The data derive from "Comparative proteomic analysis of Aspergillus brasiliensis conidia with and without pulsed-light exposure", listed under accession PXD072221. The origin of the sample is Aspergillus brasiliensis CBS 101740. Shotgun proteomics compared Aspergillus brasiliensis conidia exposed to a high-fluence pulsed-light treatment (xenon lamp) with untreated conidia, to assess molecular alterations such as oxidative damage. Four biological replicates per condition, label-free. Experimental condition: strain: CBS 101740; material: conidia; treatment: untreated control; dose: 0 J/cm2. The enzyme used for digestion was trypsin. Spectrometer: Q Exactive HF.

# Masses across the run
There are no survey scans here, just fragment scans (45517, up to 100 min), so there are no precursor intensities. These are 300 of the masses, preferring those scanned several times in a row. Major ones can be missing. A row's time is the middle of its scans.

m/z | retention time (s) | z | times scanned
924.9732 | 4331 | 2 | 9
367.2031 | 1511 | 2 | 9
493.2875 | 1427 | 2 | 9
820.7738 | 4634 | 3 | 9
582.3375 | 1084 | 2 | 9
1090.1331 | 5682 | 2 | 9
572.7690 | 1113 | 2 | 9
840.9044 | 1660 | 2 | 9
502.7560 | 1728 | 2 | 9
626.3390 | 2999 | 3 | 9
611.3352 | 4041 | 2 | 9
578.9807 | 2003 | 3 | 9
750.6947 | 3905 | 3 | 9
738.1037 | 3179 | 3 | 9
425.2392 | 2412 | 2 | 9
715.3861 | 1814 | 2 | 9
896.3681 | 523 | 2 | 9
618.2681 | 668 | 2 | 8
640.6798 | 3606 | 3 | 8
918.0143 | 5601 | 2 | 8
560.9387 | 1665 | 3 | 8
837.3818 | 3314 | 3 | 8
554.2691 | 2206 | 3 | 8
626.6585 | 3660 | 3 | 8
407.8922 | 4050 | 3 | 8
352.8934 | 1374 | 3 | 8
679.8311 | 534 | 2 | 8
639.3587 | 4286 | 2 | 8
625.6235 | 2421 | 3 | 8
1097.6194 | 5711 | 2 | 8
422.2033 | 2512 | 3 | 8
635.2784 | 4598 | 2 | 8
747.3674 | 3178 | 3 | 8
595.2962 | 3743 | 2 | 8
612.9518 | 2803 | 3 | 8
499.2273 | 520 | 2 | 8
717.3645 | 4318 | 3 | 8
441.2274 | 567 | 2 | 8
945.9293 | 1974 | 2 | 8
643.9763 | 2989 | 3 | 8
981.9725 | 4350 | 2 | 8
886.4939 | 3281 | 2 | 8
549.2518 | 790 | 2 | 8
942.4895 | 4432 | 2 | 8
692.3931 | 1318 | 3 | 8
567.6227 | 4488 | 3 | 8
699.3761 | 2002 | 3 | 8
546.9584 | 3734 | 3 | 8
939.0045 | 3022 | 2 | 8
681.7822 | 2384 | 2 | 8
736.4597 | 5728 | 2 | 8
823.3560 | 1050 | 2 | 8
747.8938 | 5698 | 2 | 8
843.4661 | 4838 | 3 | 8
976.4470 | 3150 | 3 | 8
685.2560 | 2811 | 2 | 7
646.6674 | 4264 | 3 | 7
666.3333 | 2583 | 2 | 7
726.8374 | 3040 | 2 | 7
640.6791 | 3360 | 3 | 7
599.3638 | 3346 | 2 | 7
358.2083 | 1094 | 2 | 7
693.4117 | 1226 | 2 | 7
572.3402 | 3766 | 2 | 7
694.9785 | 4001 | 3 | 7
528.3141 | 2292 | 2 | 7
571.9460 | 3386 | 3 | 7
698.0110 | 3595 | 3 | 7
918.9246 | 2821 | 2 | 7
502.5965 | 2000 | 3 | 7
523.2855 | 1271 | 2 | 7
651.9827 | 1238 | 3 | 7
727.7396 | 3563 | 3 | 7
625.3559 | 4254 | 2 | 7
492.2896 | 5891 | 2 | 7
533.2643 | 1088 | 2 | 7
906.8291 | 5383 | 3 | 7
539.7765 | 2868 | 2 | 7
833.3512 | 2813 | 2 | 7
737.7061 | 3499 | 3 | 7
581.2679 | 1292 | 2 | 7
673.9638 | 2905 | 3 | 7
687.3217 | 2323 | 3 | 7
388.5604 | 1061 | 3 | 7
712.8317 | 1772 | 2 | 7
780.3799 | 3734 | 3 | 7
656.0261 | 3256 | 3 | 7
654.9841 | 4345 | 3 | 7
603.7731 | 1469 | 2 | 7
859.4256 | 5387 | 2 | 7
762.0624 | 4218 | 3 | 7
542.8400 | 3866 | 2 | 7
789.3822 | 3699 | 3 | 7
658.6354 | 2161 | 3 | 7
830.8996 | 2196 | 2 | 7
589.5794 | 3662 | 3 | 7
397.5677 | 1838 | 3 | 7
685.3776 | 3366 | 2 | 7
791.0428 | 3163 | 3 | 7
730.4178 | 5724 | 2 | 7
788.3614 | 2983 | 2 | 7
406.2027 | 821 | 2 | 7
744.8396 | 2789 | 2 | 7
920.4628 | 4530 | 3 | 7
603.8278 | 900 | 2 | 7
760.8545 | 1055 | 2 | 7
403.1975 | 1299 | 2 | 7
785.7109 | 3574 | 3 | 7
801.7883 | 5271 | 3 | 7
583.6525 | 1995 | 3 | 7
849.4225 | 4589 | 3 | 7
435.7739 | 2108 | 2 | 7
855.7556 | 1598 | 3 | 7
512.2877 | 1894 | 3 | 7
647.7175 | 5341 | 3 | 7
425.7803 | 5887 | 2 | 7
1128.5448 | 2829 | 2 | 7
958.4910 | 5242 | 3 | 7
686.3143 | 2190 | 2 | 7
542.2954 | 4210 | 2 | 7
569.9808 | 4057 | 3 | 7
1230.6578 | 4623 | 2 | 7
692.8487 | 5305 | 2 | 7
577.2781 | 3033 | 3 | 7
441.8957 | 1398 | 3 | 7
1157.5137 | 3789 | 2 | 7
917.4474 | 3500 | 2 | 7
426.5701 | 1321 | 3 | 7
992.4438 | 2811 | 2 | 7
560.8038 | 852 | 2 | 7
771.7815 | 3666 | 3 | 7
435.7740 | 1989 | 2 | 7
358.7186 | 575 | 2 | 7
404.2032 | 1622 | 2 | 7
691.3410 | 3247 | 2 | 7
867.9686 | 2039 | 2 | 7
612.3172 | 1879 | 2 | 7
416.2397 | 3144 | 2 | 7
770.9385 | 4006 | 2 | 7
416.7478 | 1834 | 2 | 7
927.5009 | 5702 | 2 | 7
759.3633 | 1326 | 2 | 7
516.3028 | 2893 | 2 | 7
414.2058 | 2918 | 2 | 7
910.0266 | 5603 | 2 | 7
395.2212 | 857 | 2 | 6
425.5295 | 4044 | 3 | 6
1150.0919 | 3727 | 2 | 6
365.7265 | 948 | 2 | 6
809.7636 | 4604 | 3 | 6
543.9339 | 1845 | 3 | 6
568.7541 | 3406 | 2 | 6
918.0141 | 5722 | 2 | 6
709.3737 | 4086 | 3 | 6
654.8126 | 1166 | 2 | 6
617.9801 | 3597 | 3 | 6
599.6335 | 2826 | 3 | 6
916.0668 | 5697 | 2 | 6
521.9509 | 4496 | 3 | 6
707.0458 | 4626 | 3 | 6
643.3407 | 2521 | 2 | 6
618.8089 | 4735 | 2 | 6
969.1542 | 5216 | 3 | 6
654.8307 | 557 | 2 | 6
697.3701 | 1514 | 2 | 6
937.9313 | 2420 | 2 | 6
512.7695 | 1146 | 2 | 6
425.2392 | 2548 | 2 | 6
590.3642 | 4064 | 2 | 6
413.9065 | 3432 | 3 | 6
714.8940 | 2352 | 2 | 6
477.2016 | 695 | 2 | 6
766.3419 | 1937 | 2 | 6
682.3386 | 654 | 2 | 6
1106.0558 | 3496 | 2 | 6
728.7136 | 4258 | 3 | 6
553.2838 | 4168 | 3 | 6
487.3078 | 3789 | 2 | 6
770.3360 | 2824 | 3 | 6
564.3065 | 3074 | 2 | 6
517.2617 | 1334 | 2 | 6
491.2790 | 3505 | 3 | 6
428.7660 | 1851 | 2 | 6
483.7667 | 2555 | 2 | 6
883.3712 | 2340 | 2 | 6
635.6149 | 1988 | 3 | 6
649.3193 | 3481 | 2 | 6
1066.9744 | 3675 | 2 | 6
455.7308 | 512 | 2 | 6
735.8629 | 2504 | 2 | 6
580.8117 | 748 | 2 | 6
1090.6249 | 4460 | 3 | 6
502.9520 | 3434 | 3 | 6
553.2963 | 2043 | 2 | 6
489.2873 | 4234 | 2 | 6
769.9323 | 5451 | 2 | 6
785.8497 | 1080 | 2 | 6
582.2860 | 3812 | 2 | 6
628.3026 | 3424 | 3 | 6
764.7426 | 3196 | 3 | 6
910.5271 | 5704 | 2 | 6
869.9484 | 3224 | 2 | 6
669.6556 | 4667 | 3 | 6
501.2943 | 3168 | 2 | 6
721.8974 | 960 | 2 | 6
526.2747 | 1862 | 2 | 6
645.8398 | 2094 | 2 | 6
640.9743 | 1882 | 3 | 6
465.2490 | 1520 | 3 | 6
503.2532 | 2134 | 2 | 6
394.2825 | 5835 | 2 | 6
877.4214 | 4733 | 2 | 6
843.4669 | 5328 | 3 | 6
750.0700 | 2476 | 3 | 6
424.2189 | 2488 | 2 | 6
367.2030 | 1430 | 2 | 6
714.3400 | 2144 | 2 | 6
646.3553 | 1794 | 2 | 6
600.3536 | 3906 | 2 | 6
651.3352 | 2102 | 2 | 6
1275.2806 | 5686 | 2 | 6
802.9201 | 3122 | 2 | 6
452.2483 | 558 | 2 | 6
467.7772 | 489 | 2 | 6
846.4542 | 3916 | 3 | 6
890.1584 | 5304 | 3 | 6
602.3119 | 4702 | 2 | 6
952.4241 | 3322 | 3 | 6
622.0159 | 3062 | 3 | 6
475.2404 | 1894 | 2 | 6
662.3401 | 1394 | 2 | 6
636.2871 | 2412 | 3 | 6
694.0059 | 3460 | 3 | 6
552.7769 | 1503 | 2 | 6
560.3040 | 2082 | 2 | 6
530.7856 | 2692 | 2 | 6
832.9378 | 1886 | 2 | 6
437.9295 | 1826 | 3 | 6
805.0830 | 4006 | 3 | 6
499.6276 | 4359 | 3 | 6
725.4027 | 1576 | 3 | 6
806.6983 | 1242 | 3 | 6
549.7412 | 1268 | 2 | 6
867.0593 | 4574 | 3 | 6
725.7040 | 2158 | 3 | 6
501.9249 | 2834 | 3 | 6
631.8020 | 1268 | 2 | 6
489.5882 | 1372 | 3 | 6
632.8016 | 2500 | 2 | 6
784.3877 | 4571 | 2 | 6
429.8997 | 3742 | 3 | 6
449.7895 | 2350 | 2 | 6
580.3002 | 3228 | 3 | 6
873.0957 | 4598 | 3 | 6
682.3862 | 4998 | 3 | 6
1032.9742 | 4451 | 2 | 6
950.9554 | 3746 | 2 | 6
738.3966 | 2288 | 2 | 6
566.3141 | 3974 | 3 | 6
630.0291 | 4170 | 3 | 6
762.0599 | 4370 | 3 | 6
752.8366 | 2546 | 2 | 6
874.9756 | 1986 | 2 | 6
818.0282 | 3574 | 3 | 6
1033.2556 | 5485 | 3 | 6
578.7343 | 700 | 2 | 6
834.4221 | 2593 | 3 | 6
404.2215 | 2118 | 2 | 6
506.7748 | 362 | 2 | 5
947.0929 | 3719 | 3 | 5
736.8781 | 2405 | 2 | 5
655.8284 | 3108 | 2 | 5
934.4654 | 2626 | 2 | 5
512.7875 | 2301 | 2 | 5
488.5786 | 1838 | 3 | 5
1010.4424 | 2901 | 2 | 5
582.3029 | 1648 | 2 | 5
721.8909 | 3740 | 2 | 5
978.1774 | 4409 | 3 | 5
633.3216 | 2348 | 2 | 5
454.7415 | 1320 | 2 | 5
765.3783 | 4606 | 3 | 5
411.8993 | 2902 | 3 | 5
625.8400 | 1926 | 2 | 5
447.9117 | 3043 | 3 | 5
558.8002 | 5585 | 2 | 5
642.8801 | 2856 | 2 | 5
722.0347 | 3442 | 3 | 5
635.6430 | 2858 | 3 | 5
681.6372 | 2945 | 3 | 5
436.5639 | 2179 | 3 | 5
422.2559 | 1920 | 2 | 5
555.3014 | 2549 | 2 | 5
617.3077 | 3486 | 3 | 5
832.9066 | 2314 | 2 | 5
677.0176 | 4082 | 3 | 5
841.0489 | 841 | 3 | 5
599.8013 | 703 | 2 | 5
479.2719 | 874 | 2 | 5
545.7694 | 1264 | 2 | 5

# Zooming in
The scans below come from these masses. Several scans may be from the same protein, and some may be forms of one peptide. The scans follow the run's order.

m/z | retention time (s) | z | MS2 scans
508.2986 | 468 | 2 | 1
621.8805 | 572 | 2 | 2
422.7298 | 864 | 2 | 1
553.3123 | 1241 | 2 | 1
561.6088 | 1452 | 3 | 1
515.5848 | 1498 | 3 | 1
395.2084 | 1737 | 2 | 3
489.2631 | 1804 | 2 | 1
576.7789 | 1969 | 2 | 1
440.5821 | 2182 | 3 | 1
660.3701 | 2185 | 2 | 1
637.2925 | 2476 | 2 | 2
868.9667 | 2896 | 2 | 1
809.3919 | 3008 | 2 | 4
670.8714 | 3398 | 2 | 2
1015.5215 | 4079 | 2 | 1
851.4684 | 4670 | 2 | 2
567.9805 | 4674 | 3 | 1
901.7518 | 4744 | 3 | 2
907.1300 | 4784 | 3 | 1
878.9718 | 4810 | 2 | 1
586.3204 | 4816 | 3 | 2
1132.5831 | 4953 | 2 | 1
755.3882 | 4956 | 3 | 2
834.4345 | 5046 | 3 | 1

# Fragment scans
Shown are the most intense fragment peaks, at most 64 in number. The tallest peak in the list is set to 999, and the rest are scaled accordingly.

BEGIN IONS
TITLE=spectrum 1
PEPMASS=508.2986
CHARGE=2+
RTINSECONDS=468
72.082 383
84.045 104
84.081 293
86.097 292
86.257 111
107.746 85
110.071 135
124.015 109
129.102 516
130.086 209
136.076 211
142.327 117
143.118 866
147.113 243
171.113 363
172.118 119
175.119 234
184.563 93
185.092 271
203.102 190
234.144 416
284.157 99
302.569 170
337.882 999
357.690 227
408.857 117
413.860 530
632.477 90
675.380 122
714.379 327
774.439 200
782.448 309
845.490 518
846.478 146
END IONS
Marked peaks: 72.082 (V immonium), 84.081 (K-17 immonium), 86.097 (L/I immonium), 129.102 (y1-18), 130.086 (y1-17), 143.118 (a2), 147.113 (y1), 171.113 (b2), 172.118 (b2 M+1), 234.144 (y2), 675.380 (y6), 774.439 (y7), 782.448 (b8), 845.490 (y8)
Peptide candidates: {"AVAVIRGDSK": "firm, 99%"}
Source protein: Superoxide dismutase [Cu-Zn] (ASPBRDRAFT_54311, A0A1L9UL68)

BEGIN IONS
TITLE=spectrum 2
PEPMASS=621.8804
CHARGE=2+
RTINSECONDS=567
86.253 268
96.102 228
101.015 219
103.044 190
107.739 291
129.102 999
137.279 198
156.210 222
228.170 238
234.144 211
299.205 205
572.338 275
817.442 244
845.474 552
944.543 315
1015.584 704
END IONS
Marked peaks: 129.102 (y1-18), 228.170 (b2), 234.144 (y2), 299.205 (b3), 572.338 (y11^2), 845.474 (y8), 944.543 (y9), 1015.584 (y10)
Peptide candidates: {"VKAVAVIRGDSK": "good, 90%"}
Source protein: Superoxide dismutase [Cu-Zn] (ASPBRDRAFT_54311, A0A1L9UL68)

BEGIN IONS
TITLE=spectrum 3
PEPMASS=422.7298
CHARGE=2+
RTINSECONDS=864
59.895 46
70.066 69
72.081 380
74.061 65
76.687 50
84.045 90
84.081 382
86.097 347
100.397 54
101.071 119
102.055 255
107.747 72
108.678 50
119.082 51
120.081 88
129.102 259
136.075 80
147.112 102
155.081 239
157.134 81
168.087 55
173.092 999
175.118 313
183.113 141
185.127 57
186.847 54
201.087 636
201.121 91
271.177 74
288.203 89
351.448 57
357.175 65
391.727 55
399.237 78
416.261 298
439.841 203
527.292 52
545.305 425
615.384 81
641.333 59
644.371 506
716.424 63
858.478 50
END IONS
Marked peaks: 72.081 (V immonium), 84.045 (E-18 immonium), 86.097 (L/I immonium), 101.071 (Q immonium), 102.055 (E immonium), 173.092 (a2), 175.118 (y1), 201.087 (b2), 271.177 (y2-17), 288.203 (y2), 357.175 (internal VEQ), 399.237 (y3-17), 416.261 (y3), 527.292 (y4-18), 545.305 (y4), 644.371 (y5)
Peptide candidates: {"AEVEQLR": "good, 90%"}
Source protein: BSD domain-containing protein (ASPBRDRAFT_278438, A0A1L9UCQ2)

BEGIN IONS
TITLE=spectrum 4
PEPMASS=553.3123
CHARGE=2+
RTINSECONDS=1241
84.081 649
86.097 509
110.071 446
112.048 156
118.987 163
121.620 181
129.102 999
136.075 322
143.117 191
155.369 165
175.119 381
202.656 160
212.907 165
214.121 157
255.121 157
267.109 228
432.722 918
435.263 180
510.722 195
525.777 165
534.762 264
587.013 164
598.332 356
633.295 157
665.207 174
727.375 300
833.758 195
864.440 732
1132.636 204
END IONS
Marked peaks: 84.081 (K-17 immonium), 86.097 (L/I immonium), 110.071 (H immonium), 136.075 (Y immonium), 175.119 (y1), 267.109 (internal HE), 432.722 (y6^2), 435.263 (y3), 598.332 (y4), 727.375 (y5), 864.440 (y6)
Peptide candidates: {"KIHEYLFR": "firm, 99%"}
Source protein: Plectin/eS10 N-terminal domain-containing protein (ASPBRDRAFT_205502, A0A1L9UNZ4)

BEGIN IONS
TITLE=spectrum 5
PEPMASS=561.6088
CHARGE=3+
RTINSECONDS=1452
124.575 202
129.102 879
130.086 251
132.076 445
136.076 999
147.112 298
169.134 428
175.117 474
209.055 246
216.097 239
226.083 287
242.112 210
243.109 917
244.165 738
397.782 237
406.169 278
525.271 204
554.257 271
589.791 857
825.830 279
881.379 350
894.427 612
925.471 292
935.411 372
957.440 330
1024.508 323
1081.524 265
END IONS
Marked peaks: 129.102 (y1-18), 130.086 (y1-17), 136.076 (Y immonium), 147.112 (y1), 226.083 (b2-17), 242.112 (internal PGS), 243.109 (b2), 244.165 (y2), 406.169 (b3), 589.791 (y12^2), 1024.508 (y10), 1081.524 (y11)
Peptide candidates: {"NQYVPGSGEGHALEPK": "good, 90%"}
Source protein: Uncharacterized protein (ASPBRDRAFT_197465, A0A1L9UGI8)

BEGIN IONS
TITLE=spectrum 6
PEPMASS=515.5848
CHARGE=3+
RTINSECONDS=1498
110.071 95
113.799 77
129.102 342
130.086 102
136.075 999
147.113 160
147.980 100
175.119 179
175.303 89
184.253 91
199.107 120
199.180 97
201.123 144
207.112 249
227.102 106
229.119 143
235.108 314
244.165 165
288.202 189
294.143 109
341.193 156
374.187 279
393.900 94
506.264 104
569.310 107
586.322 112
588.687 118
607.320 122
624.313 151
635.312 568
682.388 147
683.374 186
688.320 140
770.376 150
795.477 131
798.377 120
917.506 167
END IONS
Marked peaks: 129.102 (y1-18), 130.086 (y1-17), 136.075 (Y immonium), 147.113 (y1), 294.143 (y2), 374.187 (y6^2), 506.264 (b4), 607.320 (a5), 635.312 (b5), 683.374 (y6-64), 770.376 (a6), 798.377 (b6)
Peptide candidates: {"VRYSEYPEINM(ox)K": "good, 90%"}
Source protein: Pyruvate decarboxylase (ASPBRDRAFT_116396, A0A1L9UWP5)

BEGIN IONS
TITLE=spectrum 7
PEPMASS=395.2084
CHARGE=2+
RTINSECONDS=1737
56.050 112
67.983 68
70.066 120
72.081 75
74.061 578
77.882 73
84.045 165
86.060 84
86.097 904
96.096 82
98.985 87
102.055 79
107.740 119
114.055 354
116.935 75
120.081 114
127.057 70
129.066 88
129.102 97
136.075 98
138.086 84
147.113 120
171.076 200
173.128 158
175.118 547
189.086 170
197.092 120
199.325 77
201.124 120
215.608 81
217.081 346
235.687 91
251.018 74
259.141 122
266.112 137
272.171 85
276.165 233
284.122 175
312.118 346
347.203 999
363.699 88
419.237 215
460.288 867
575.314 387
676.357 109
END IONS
Marked peaks: 74.061 (T immonium), 86.060 (a1), 86.097 (L/I immonium), 114.055 (b1), 175.118 (y1), 189.086 (internal TD-28), 197.092 (b2-18), 217.081 (internal TD), 259.141 (y2-17), 276.165 (y2), 312.118 (b3-18), 347.203 (y3), 460.288 (y4), 575.314 (y5), 676.357 (y6)
Peptide candidates: {"(ac)-ATDIATR": "firm, 99%"}
Source protein: Pyruvate decarboxylase (ASPBRDRAFT_116396, A0A1L9UWP5)

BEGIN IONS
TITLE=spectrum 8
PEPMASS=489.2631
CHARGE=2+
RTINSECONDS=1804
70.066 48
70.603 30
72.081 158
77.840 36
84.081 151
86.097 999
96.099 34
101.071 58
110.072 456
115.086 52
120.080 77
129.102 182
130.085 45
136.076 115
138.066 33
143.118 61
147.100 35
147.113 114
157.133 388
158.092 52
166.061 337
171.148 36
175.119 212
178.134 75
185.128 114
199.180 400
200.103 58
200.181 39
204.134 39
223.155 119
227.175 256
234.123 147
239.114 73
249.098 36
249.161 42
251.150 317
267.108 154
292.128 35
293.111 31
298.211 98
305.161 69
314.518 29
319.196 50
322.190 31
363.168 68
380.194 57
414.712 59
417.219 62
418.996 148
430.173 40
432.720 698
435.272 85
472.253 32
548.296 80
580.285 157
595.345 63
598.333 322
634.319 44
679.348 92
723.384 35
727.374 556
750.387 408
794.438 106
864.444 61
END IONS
Relative to scan 4, the neutral mass is about 128.10 Da lighter. The peaks in common include scan 4's y1, y3, y4, y5, y6 and y6^2.
Marked peaks: 86.097 (L/I immonium), 110.072 (H immonium), 120.080 (F immonium), 136.076 (Y immonium), 158.092 (y1-17), 175.119 (y1), 223.155 (a2), 239.114 (internal HE-28), 249.098 (internal HE-18), 251.150 (b2), 267.108 (internal HE), 293.111 (internal EY), 305.161 (y2-17), 322.190 (y2), 380.194 (b3), 430.173 (internal HEY), 432.720 (y6^2), 435.272 (y3), 598.333 (y4), 727.374 (y5), 864.444 (y6)
Peptide candidates: {"IHEYLFR": "firm, 99%"}
Source protein: Plectin/eS10 N-terminal domain-containing protein (ASPBRDRAFT_205502, A0A1L9UNZ4)

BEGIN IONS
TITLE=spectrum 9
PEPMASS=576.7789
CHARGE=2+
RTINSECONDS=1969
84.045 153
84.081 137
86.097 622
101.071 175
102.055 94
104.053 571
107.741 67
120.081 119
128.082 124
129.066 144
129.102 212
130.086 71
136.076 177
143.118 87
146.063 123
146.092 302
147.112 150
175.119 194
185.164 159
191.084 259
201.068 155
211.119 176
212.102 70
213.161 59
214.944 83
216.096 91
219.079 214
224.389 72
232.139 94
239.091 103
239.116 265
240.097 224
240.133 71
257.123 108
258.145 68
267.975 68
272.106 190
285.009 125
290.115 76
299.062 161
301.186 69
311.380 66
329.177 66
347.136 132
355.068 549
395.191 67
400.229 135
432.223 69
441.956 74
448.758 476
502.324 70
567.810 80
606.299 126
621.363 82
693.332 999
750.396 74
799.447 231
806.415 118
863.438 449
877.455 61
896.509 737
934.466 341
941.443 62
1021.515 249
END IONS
Marked peaks: 86.097 (L/I immonium), 101.071 (internal AG-28), 104.053 (M immonium), 129.066 (internal AG), 175.119 (y1), 191.084 (a2), 201.068 (b2-18), 216.096 (internal SAG), 219.079 (b2), 232.139 (y2), 240.133 (internal GIS-18), 258.145 (internal GIS), 272.106 (b3-18), 290.115 (b3), 347.136 (b4), 432.223 (y8^2), 606.299 (y5), 693.332 (y6), 806.415 (y7), 863.438 (y8), 934.466 (y9), 1021.515 (y10)
Peptide candidates: {"MSAGISC(cam)TLGR": "firm, 99%"}
Source protein: Pyruvate decarboxylase (ASPBRDRAFT_116396, A0A1L9UWP5)

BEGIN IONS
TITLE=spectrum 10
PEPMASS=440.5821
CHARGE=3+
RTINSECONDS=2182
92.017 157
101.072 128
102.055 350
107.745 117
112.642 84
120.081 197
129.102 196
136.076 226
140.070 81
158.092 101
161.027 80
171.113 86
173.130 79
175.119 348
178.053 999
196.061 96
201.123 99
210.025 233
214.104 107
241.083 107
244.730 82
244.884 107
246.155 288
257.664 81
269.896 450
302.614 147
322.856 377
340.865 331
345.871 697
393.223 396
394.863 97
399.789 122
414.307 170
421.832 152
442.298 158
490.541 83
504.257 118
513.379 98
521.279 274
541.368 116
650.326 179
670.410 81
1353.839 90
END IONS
Marked peaks: 101.072 (Q immonium), 102.055 (E immonium), 120.081 (F immonium), 158.092 (y1-17), 175.119 (y1), 246.155 (y2), 393.223 (y3), 414.307 (a4), 442.298 (b4), 504.257 (y4-17), 521.279 (y4), 541.368 (b5), 650.326 (y5), 670.410 (b6)
Peptide candidates: {"KISLVEEQFAR": "firm, 99%"}
Source protein: BSD domain-containing protein (ASPBRDRAFT_278438, A0A1L9UCQ2)

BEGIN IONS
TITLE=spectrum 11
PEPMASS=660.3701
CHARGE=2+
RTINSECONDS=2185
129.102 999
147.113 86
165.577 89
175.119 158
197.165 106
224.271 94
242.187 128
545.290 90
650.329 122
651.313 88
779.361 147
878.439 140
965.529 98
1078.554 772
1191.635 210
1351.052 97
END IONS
Marked peaks: 175.119 (y1), 242.187 (b2), 650.329 (y5), 779.361 (y6), 878.439 (y7), 1078.554 (y9), 1191.635 (y10)
Peptide candidates: {"KISLVEEQFAR": "firm, 99%"}
Source protein: BSD domain-containing protein (ASPBRDRAFT_278438, A0A1L9UCQ2)

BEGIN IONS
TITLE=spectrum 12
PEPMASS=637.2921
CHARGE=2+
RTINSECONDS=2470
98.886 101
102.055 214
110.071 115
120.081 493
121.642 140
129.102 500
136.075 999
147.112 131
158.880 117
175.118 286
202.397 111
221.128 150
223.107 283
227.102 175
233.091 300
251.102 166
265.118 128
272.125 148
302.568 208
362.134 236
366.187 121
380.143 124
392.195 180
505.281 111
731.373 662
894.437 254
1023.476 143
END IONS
Marked peaks: 102.055 (E immonium), 129.102 (y1-18), 136.075 (Y immonium), 147.112 (y1), 223.107 (a2), 227.102 (internal PE), 233.091 (b2-18), 251.102 (b2), 362.134 (b3-18), 366.187 (y6^2), 380.143 (b3), 392.195 (y3), 505.281 (y4), 731.373 (y6), 894.437 (y7), 1023.476 (y8)
Peptide candidates: {"YSEYPEINMK": "firm, 99%"}
Source protein: Pyruvate decarboxylase (ASPBRDRAFT_116396, A0A1L9UWP5)

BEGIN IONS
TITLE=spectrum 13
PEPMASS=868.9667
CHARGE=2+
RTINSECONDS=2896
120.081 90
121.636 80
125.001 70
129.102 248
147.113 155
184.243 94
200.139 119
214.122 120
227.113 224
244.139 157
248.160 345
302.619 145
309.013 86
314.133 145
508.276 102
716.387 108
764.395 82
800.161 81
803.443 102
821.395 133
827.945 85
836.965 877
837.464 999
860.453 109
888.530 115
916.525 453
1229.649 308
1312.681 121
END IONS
Marked peaks: 129.102 (y1-18), 147.113 (y1), 227.113 (b2-17), 244.139 (b2), 248.160 (y2), 314.133 (internal PTD), 508.276 (y4), 803.443 (b7), 821.395 (y7), 836.965 (precursor-64^2), 837.464 (precursor-64^2 M+1), 860.453 (precursor-17^2), 888.530 (a8), 916.525 (b8), 1229.649 (b11), 1312.681 (b12-64)
Peptide candidates: {"SRPVYISLPTDM(ox)ITK": "good, 90%"}
Source protein: Pyruvate decarboxylase (ASPBRDRAFT_116396, A0A1L9UWP5)

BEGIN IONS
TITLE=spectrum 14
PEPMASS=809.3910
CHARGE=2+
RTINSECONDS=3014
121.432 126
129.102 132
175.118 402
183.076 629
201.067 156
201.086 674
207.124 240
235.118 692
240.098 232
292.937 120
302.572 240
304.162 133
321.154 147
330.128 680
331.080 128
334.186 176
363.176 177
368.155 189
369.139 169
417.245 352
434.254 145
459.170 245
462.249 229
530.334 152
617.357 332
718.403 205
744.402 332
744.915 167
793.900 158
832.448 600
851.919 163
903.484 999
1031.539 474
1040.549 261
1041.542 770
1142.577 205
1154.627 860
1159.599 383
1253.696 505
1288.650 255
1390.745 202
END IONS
Marked peaks: 175.118 (y1), 183.076 (b2-18), 201.086 (b2), 304.162 (y2), 330.128 (b3), 417.245 (y3), 459.170 (b4), 530.334 (y4), 617.357 (y5), 718.403 (y6), 832.448 (y7), 903.484 (y8), 1031.539 (y9), 1142.577 (y10-17), 1159.599 (y10), 1288.650 (y11)
Peptide candidates: {"(ac)-SAEEQQANTSLLER": "firm, 99%"}
Source protein: BSD domain-containing protein (ASPBRDRAFT_278438, A0A1L9UCQ2)

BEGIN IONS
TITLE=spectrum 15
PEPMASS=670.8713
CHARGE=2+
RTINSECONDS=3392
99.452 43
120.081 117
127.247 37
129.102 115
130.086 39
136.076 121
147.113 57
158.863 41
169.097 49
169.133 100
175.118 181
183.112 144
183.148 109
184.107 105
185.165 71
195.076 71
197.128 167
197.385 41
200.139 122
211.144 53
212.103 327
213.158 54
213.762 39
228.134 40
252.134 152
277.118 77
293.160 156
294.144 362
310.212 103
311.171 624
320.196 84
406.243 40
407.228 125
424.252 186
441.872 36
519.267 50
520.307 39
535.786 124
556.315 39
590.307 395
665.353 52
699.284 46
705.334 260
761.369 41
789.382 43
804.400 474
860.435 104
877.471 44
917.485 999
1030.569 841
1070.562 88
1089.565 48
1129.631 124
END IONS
Marked peaks: 169.133 (internal PV-28), 175.118 (y1), 184.107 (a2), 185.165 (internal VI-28), 195.076 (b2-17), 197.128 (internal PV), 212.103 (b2), 213.158 (internal VI), 293.160 (b3-18), 294.144 (b3-17), 310.212 (internal PVI), 311.171 (b3), 406.243 (b4-18), 407.228 (b4-17), 424.252 (b4), 519.267 (y4), 520.307 (b5-17), 556.315 (y10-18^2), 590.307 (y5), 705.334 (y6), 804.400 (y7), 917.485 (y8), 1030.569 (y9), 1129.631 (y10)
Peptide candidates: {"NPVILVDAC(cam)AIR": "firm, 99%"}
Source protein: Pyruvate decarboxylase (ASPBRDRAFT_116396, A0A1L9UWP5)

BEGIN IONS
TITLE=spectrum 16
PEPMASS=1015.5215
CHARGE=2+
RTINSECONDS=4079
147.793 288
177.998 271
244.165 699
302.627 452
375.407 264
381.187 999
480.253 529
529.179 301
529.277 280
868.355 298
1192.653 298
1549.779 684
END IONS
Marked peaks: 244.165 (y2), 381.187 (b4), 480.253 (b5), 1549.779 (y14)
Peptide candidates: {"SVHGVPGDYNLAALDYLPK selected as M+1": "tentative, 60%"}
Source protein: Pyruvate decarboxylase (ASPBRDRAFT_116396, A0A1L9UWP5), if the peptide is right

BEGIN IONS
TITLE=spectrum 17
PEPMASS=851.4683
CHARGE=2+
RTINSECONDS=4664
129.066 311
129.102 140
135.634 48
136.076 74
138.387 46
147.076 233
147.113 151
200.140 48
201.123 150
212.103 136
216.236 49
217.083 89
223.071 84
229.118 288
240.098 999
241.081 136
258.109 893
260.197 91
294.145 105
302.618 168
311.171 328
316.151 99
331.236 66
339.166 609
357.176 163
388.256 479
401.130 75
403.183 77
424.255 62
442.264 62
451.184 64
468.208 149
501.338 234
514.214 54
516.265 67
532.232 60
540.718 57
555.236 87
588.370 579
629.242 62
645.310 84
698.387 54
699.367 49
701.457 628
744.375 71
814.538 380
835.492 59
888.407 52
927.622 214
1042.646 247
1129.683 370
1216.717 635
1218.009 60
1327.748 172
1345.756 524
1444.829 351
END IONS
Marked peaks: 129.066 (internal GA), 129.102 (y1-18), 147.113 (y1), 201.123 (internal LS), 217.083 (internal ES), 229.118 (internal VE), 240.098 (b2-18), 241.081 (b2-17), 258.109 (b2), 260.197 (y2), 316.151 (internal VES), 331.236 (y3), 339.166 (b3-18), 357.176 (b3), 388.256 (y4), 403.183 (internal VESS), 468.208 (b4-18), 501.338 (y5), 555.236 (b5-18), 588.370 (y6), 701.457 (y7), 814.538 (y8), 888.407 (b8), 927.622 (y9), 1042.646 (y10), 1129.683 (y11), 1216.717 (y12), 1327.748 (y13-18), 1345.756 (y13), 1444.829 (y14)
Peptide candidates: {"EQVESSDLILSIGAIK": "firm, 99%"}
Source protein: Pyruvate decarboxylase (ASPBRDRAFT_116396, A0A1L9UWP5)

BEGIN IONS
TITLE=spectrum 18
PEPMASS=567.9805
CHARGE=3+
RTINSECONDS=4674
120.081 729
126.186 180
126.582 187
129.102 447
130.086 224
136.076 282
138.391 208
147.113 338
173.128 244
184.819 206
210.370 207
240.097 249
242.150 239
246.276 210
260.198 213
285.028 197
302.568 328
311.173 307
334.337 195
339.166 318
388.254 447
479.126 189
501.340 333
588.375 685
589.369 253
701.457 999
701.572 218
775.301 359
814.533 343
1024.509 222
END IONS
Same neutral mass as scan 17, at another charge and at about the same time. Recurring here: that scan's y1, y2, y4, y5, y6, y7 and y8.
Marked peaks: 129.102 (y1-18), 130.086 (y1-17), 147.113 (y1), 240.097 (b2-18), 242.150 (internal IGA), 260.198 (y2), 339.166 (b3-18), 388.254 (y4), 501.340 (y5), 588.375 (y6), 701.457 (y7), 775.301 (b7), 814.533 (y8)
Peptide candidates: {"EQVESSDLILSIGAIK": "firm, 99%"}
Source protein: Pyruvate decarboxylase (ASPBRDRAFT_116396, A0A1L9UWP5)

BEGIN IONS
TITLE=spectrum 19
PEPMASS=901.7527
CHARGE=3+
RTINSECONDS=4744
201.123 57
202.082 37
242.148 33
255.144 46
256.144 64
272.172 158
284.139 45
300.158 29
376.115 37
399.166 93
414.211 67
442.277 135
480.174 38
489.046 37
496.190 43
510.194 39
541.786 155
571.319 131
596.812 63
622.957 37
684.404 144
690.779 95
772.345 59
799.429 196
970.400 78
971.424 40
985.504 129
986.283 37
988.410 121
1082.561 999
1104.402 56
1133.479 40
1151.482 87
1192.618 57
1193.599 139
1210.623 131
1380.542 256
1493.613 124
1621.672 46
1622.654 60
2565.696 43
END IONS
Marked peaks: 242.148 (internal IQ), 255.144 (y2-17), 256.144 (internal PW-28), 272.172 (y2), 284.139 (internal PW), 399.166 (internal PWD), 414.211 (b3), 442.277 (y4), 480.174 (internal SYND), 496.190 (internal HGWD), 541.786 (y9^2), 571.319 (y5), 596.812 (y10-18^2), 684.404 (y6), 690.779 (b11^2), 772.345 (b6), 799.429 (y7), 970.400 (b8-18), 985.504 (y8), 988.410 (b8), 1082.561 (y9), 1133.479 (b9-18), 1151.482 (b9), 1192.618 (y10-18), 1193.599 (y10-17), 1210.623 (y10), 1380.542 (b11), 1493.613 (b12), 1621.672 (b13)
Peptide candidates: {"YIHGWDESYNDIQPWDIEGLPR": "firm, 99%"}
Source protein: Pyruvate decarboxylase (ASPBRDRAFT_116396, A0A1L9UWP5)

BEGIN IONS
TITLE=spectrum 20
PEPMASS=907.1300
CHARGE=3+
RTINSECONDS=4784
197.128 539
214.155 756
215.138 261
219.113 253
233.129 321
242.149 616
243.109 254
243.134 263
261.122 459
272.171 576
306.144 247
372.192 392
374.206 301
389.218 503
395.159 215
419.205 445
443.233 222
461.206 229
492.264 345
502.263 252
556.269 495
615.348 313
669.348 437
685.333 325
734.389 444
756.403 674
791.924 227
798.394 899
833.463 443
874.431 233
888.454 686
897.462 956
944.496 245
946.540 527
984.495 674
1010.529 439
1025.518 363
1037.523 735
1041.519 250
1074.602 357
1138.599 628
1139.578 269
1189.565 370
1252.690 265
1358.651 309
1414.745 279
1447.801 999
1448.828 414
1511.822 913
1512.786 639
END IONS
Marked peaks: 214.155 (a2), 215.138 (internal EL-28), 219.113 (internal FA), 233.129 (internal PY-28), 242.149 (b2), 243.109 (internal NQ), 243.134 (internal EL), 261.122 (internal PY), 272.171 (y2), 306.144 (internal FAS), 372.192 (b3-17), 374.206 (internal PYL), 389.218 (b3), 419.205 (y3), 443.233 (b4-17), 492.264 (y4-64), 502.263 (internal PYLQ), 556.269 (y4), 615.348 (internal PYLQL), 669.348 (y5), 685.333 (b6-17), 734.389 (y6-64), 756.403 (y12^2), 791.924 (y13^2), 798.394 (y6), 833.463 (y7-64), 897.462 (y7), 944.496 (y16^2), 946.540 (y8-64), 1010.529 (y8), 1074.602 (y9-64), 1138.599 (y9), 1189.565 (b11-18), 1414.745 (y11), 1447.801 (y12-64), 1511.822 (y12)
Peptide candidates: {"QLFANQEFASAPYLQLVELHM(ox)PR selected as M+1": "firm, 98%"}
Source protein: Pyruvate decarboxylase (ASPBRDRAFT_116396, A0A1L9UWP5)

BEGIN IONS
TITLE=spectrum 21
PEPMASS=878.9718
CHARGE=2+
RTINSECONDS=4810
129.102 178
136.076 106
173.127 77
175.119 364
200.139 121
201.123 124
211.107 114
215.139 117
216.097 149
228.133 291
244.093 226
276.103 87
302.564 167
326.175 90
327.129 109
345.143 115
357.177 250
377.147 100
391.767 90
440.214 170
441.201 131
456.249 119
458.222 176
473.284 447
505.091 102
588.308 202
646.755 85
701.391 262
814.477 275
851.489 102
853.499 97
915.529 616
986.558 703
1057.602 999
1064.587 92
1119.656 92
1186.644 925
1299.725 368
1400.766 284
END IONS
Marked peaks: 175.119 (y1), 200.139 (a2), 211.107 (b2-17), 215.139 (internal TL), 216.097 (internal NE-28), 228.133 (b2), 244.093 (internal NE), 327.129 (internal NET-18), 345.143 (internal NET), 357.177 (b3), 440.214 (b4-18), 441.201 (b4-17), 456.249 (y4-17), 458.222 (b4), 473.284 (y4), 588.308 (y5), 701.391 (y6), 814.477 (y7), 915.529 (y8), 986.558 (y9), 1057.602 (y10), 1186.644 (y11), 1299.725 (y12), 1400.766 (y13)
Peptide candidates: {"LNETLEAATLIDNAIR": "firm, 99%"}
Source protein: Pyruvate decarboxylase (ASPBRDRAFT_116396, A0A1L9UWP5)

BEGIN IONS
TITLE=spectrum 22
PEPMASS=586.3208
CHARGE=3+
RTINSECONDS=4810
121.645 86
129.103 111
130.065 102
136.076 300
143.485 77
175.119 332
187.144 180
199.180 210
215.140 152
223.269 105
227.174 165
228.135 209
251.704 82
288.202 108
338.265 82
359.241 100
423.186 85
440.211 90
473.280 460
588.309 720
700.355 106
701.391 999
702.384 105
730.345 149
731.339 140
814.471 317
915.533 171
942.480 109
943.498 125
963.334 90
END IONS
Same neutral mass as scan 21, at another charge and at about the same time. Shared peaks include scan 21's b2, y1, y4, y5, y6, y7 and y8.
Marked peaks: 175.119 (y1), 187.144 (internal TL-28), 199.180 (internal LI-28), 215.140 (internal TL), 227.174 (internal LI), 228.135 (b2), 288.202 (y2), 359.241 (y3), 440.211 (b4-18), 473.280 (y4), 588.309 (y5), 700.355 (b6), 701.391 (y6), 814.471 (y7), 915.533 (y8)
Peptide candidates: {"LNETLEAATLIDNAIR": "firm, 99%"}
Source protein: Pyruvate decarboxylase (ASPBRDRAFT_116396, A0A1L9UWP5)

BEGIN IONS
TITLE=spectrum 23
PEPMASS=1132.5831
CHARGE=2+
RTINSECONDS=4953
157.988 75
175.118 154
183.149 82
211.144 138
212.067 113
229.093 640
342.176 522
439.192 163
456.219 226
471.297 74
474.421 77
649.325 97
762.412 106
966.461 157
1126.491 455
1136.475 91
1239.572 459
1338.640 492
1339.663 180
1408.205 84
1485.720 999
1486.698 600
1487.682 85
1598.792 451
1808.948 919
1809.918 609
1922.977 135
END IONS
Marked peaks: 175.118 (y1), 183.149 (internal PI-28), 211.144 (internal PI), 212.067 (b2-17), 229.093 (b2), 342.176 (b3), 439.192 (b4-17), 456.219 (b4), 471.297 (internal PIIF), 649.325 (b6-17), 762.412 (b7-17), 966.461 (y8), 1126.491 (y9), 1239.572 (y10), 1338.640 (y11), 1485.720 (y12), 1598.792 (y13), 1808.948 (y15), 1922.977 (y16)
Peptide candidates: {"NNLNPIIFVIC(cam)NNGYTIER": "firm, 99%"}
Source protein: Pyruvate decarboxylase (ASPBRDRAFT_116396, A0A1L9UWP5)

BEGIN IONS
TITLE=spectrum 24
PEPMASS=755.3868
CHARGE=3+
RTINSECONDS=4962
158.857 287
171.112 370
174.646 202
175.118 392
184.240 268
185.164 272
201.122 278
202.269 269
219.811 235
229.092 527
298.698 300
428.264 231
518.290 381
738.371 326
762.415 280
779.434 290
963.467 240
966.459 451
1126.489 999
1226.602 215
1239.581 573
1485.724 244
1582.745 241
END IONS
Same neutral mass as scan 23, in a different charge state and at about the same time. Shared peaks include scan 23's b2, y1, y8, y9 and y10.
Marked peaks: 175.118 (y1), 229.092 (b2), 518.290 (y4), 738.371 (y6), 762.415 (b7-17), 779.434 (b7), 966.459 (y8), 1126.489 (y9), 1239.581 (y10)
Peptide candidates: {"NNLNPIIFVIC(cam)NNGYTIER": "good, 90%"}
Source protein: Pyruvate decarboxylase (ASPBRDRAFT_116396, A0A1L9UWP5)

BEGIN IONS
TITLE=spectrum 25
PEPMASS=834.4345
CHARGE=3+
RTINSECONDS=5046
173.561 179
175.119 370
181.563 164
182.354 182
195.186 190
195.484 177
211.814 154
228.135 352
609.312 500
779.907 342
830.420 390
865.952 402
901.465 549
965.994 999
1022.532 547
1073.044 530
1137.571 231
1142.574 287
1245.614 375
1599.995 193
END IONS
Marked peaks: 175.119 (y1), 228.135 (b2), 609.312 (y9^2), 779.907 (y12^2), 830.420 (y13^2), 865.952 (y14^2), 901.465 (y15^2), 965.994 (y16^2), 1022.532 (y17^2), 1073.044 (y18^2), 1137.571 (y19^2)
Peptide candidates: {"LNETLEAATLIDNAIREC(cam)WIR": "firm, 99%"}
Source protein: Pyruvate decarboxylase (ASPBRDRAFT_116396, A0A1L9UWP5)

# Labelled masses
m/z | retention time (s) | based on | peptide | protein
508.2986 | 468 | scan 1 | AVAVIRGDSK | Superoxide dismutase [Cu-Zn] (A0A1L9UL68)
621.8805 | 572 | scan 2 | VKAVAVIRGDSK | Superoxide dismutase [Cu-Zn] (A0A1L9UL68)
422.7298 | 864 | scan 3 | AEVEQLR | BSD domain-containing protein (A0A1L9UCQ2)
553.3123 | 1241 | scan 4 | KIHEYLFR | Plectin/eS10 N-terminal domain-containing protein (A0A1L9UNZ4)
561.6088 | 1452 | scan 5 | NQYVPGSGEGHALEPK | Uncharacterized protein (A0A1L9UGI8)
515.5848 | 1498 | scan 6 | VRYSEYPEINM(ox)K | Pyruvate decarboxylase (A0A1L9UWP5)
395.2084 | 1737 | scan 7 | (ac)-ATDIATR | Pyruvate decarboxylase (A0A1L9UWP5)
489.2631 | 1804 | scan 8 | IHEYLFR | Plectin/eS10 N-terminal domain-containing protein (A0A1L9UNZ4)
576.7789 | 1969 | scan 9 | MSAGISC(cam)TLGR | Pyruvate decarboxylase (A0A1L9UWP5)
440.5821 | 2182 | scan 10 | KISLVEEQFAR | BSD domain-containing protein (A0A1L9UCQ2)
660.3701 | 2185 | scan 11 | KISLVEEQFAR | BSD domain-containing protein (A0A1L9UCQ2)
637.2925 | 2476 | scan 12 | YSEYPEINMK | Pyruvate decarboxylase (A0A1L9UWP5)
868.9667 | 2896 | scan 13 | SRPVYISLPTDM(ox)ITK | Pyruvate decarboxylase (A0A1L9UWP5)
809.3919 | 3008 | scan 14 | (ac)-SAEEQQANTSLLER | BSD domain-containing protein (A0A1L9UCQ2)
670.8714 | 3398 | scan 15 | NPVILVDAC(cam)AIR | Pyruvate decarboxylase (A0A1L9UWP5)
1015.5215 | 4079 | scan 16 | SVHGVPGDYNLAALDYLPK selected as M+1 (uncertain) | Pyruvate decarboxylase (A0A1L9UWP5), if the peptide is right
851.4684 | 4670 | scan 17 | EQVESSDLILSIGAIK | Pyruvate decarboxylase (A0A1L9UWP5)
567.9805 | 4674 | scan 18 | EQVESSDLILSIGAIK | Pyruvate decarboxylase (A0A1L9UWP5)
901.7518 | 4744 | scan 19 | YIHGWDESYNDIQPWDIEGLPR | Pyruvate decarboxylase (A0A1L9UWP5)
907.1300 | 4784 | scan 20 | QLFANQEFASAPYLQLVELHM(ox)PR selected as M+1 | Pyruvate decarboxylase (A0A1L9UWP5)
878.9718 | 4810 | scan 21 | LNETLEAATLIDNAIR | Pyruvate decarboxylase (A0A1L9UWP5)
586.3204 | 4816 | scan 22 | LNETLEAATLIDNAIR | Pyruvate decarboxylase (A0A1L9UWP5)
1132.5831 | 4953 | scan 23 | NNLNPIIFVIC(cam)NNGYTIER | Pyruvate decarboxylase (A0A1L9UWP5)
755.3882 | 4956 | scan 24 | NNLNPIIFVIC(cam)NNGYTIER | Pyruvate decarboxylase (A0A1L9UWP5)
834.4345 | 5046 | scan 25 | LNETLEAATLIDNAIREC(cam)WIR | Pyruvate decarboxylase (A0A1L9UWP5)

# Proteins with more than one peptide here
- Scans 1 and 2: 2 peptides of Superoxide dismutase [Cu-Zn] (ASPBRDRAFT_54311, A0A1L9UL68). These scans cover residues 2-13 of its 154 residues.
- Scans 3, 10, 11 and 14: 3 peptides of BSD domain-containing protein (ASPBRDRAFT_278438, A0A1L9UCQ2). These scans cover residues 2-15 and 28-45 of its 357 residues.
- Scans 4 and 8: 2 peptides of Plectin/eS10 N-terminal domain-containing protein (ASPBRDRAFT_205502, A0A1L9UNZ4). These scans cover residues 29-36 of its 173 residues.
- Scans 6, 7, 9, 12, 13, 15, 17, 18, 19, 20, 21, 22, 23, 24 and 25: 12 peptides of Pyruvate decarboxylase (ASPBRDRAFT_116396, A0A1L9UWP5). These scans cover residues 2-8, 137-183, 222-233, 283-298, 325-336, 467-507 and 528-550 of its 569 residues. Scan 16 may belong here too.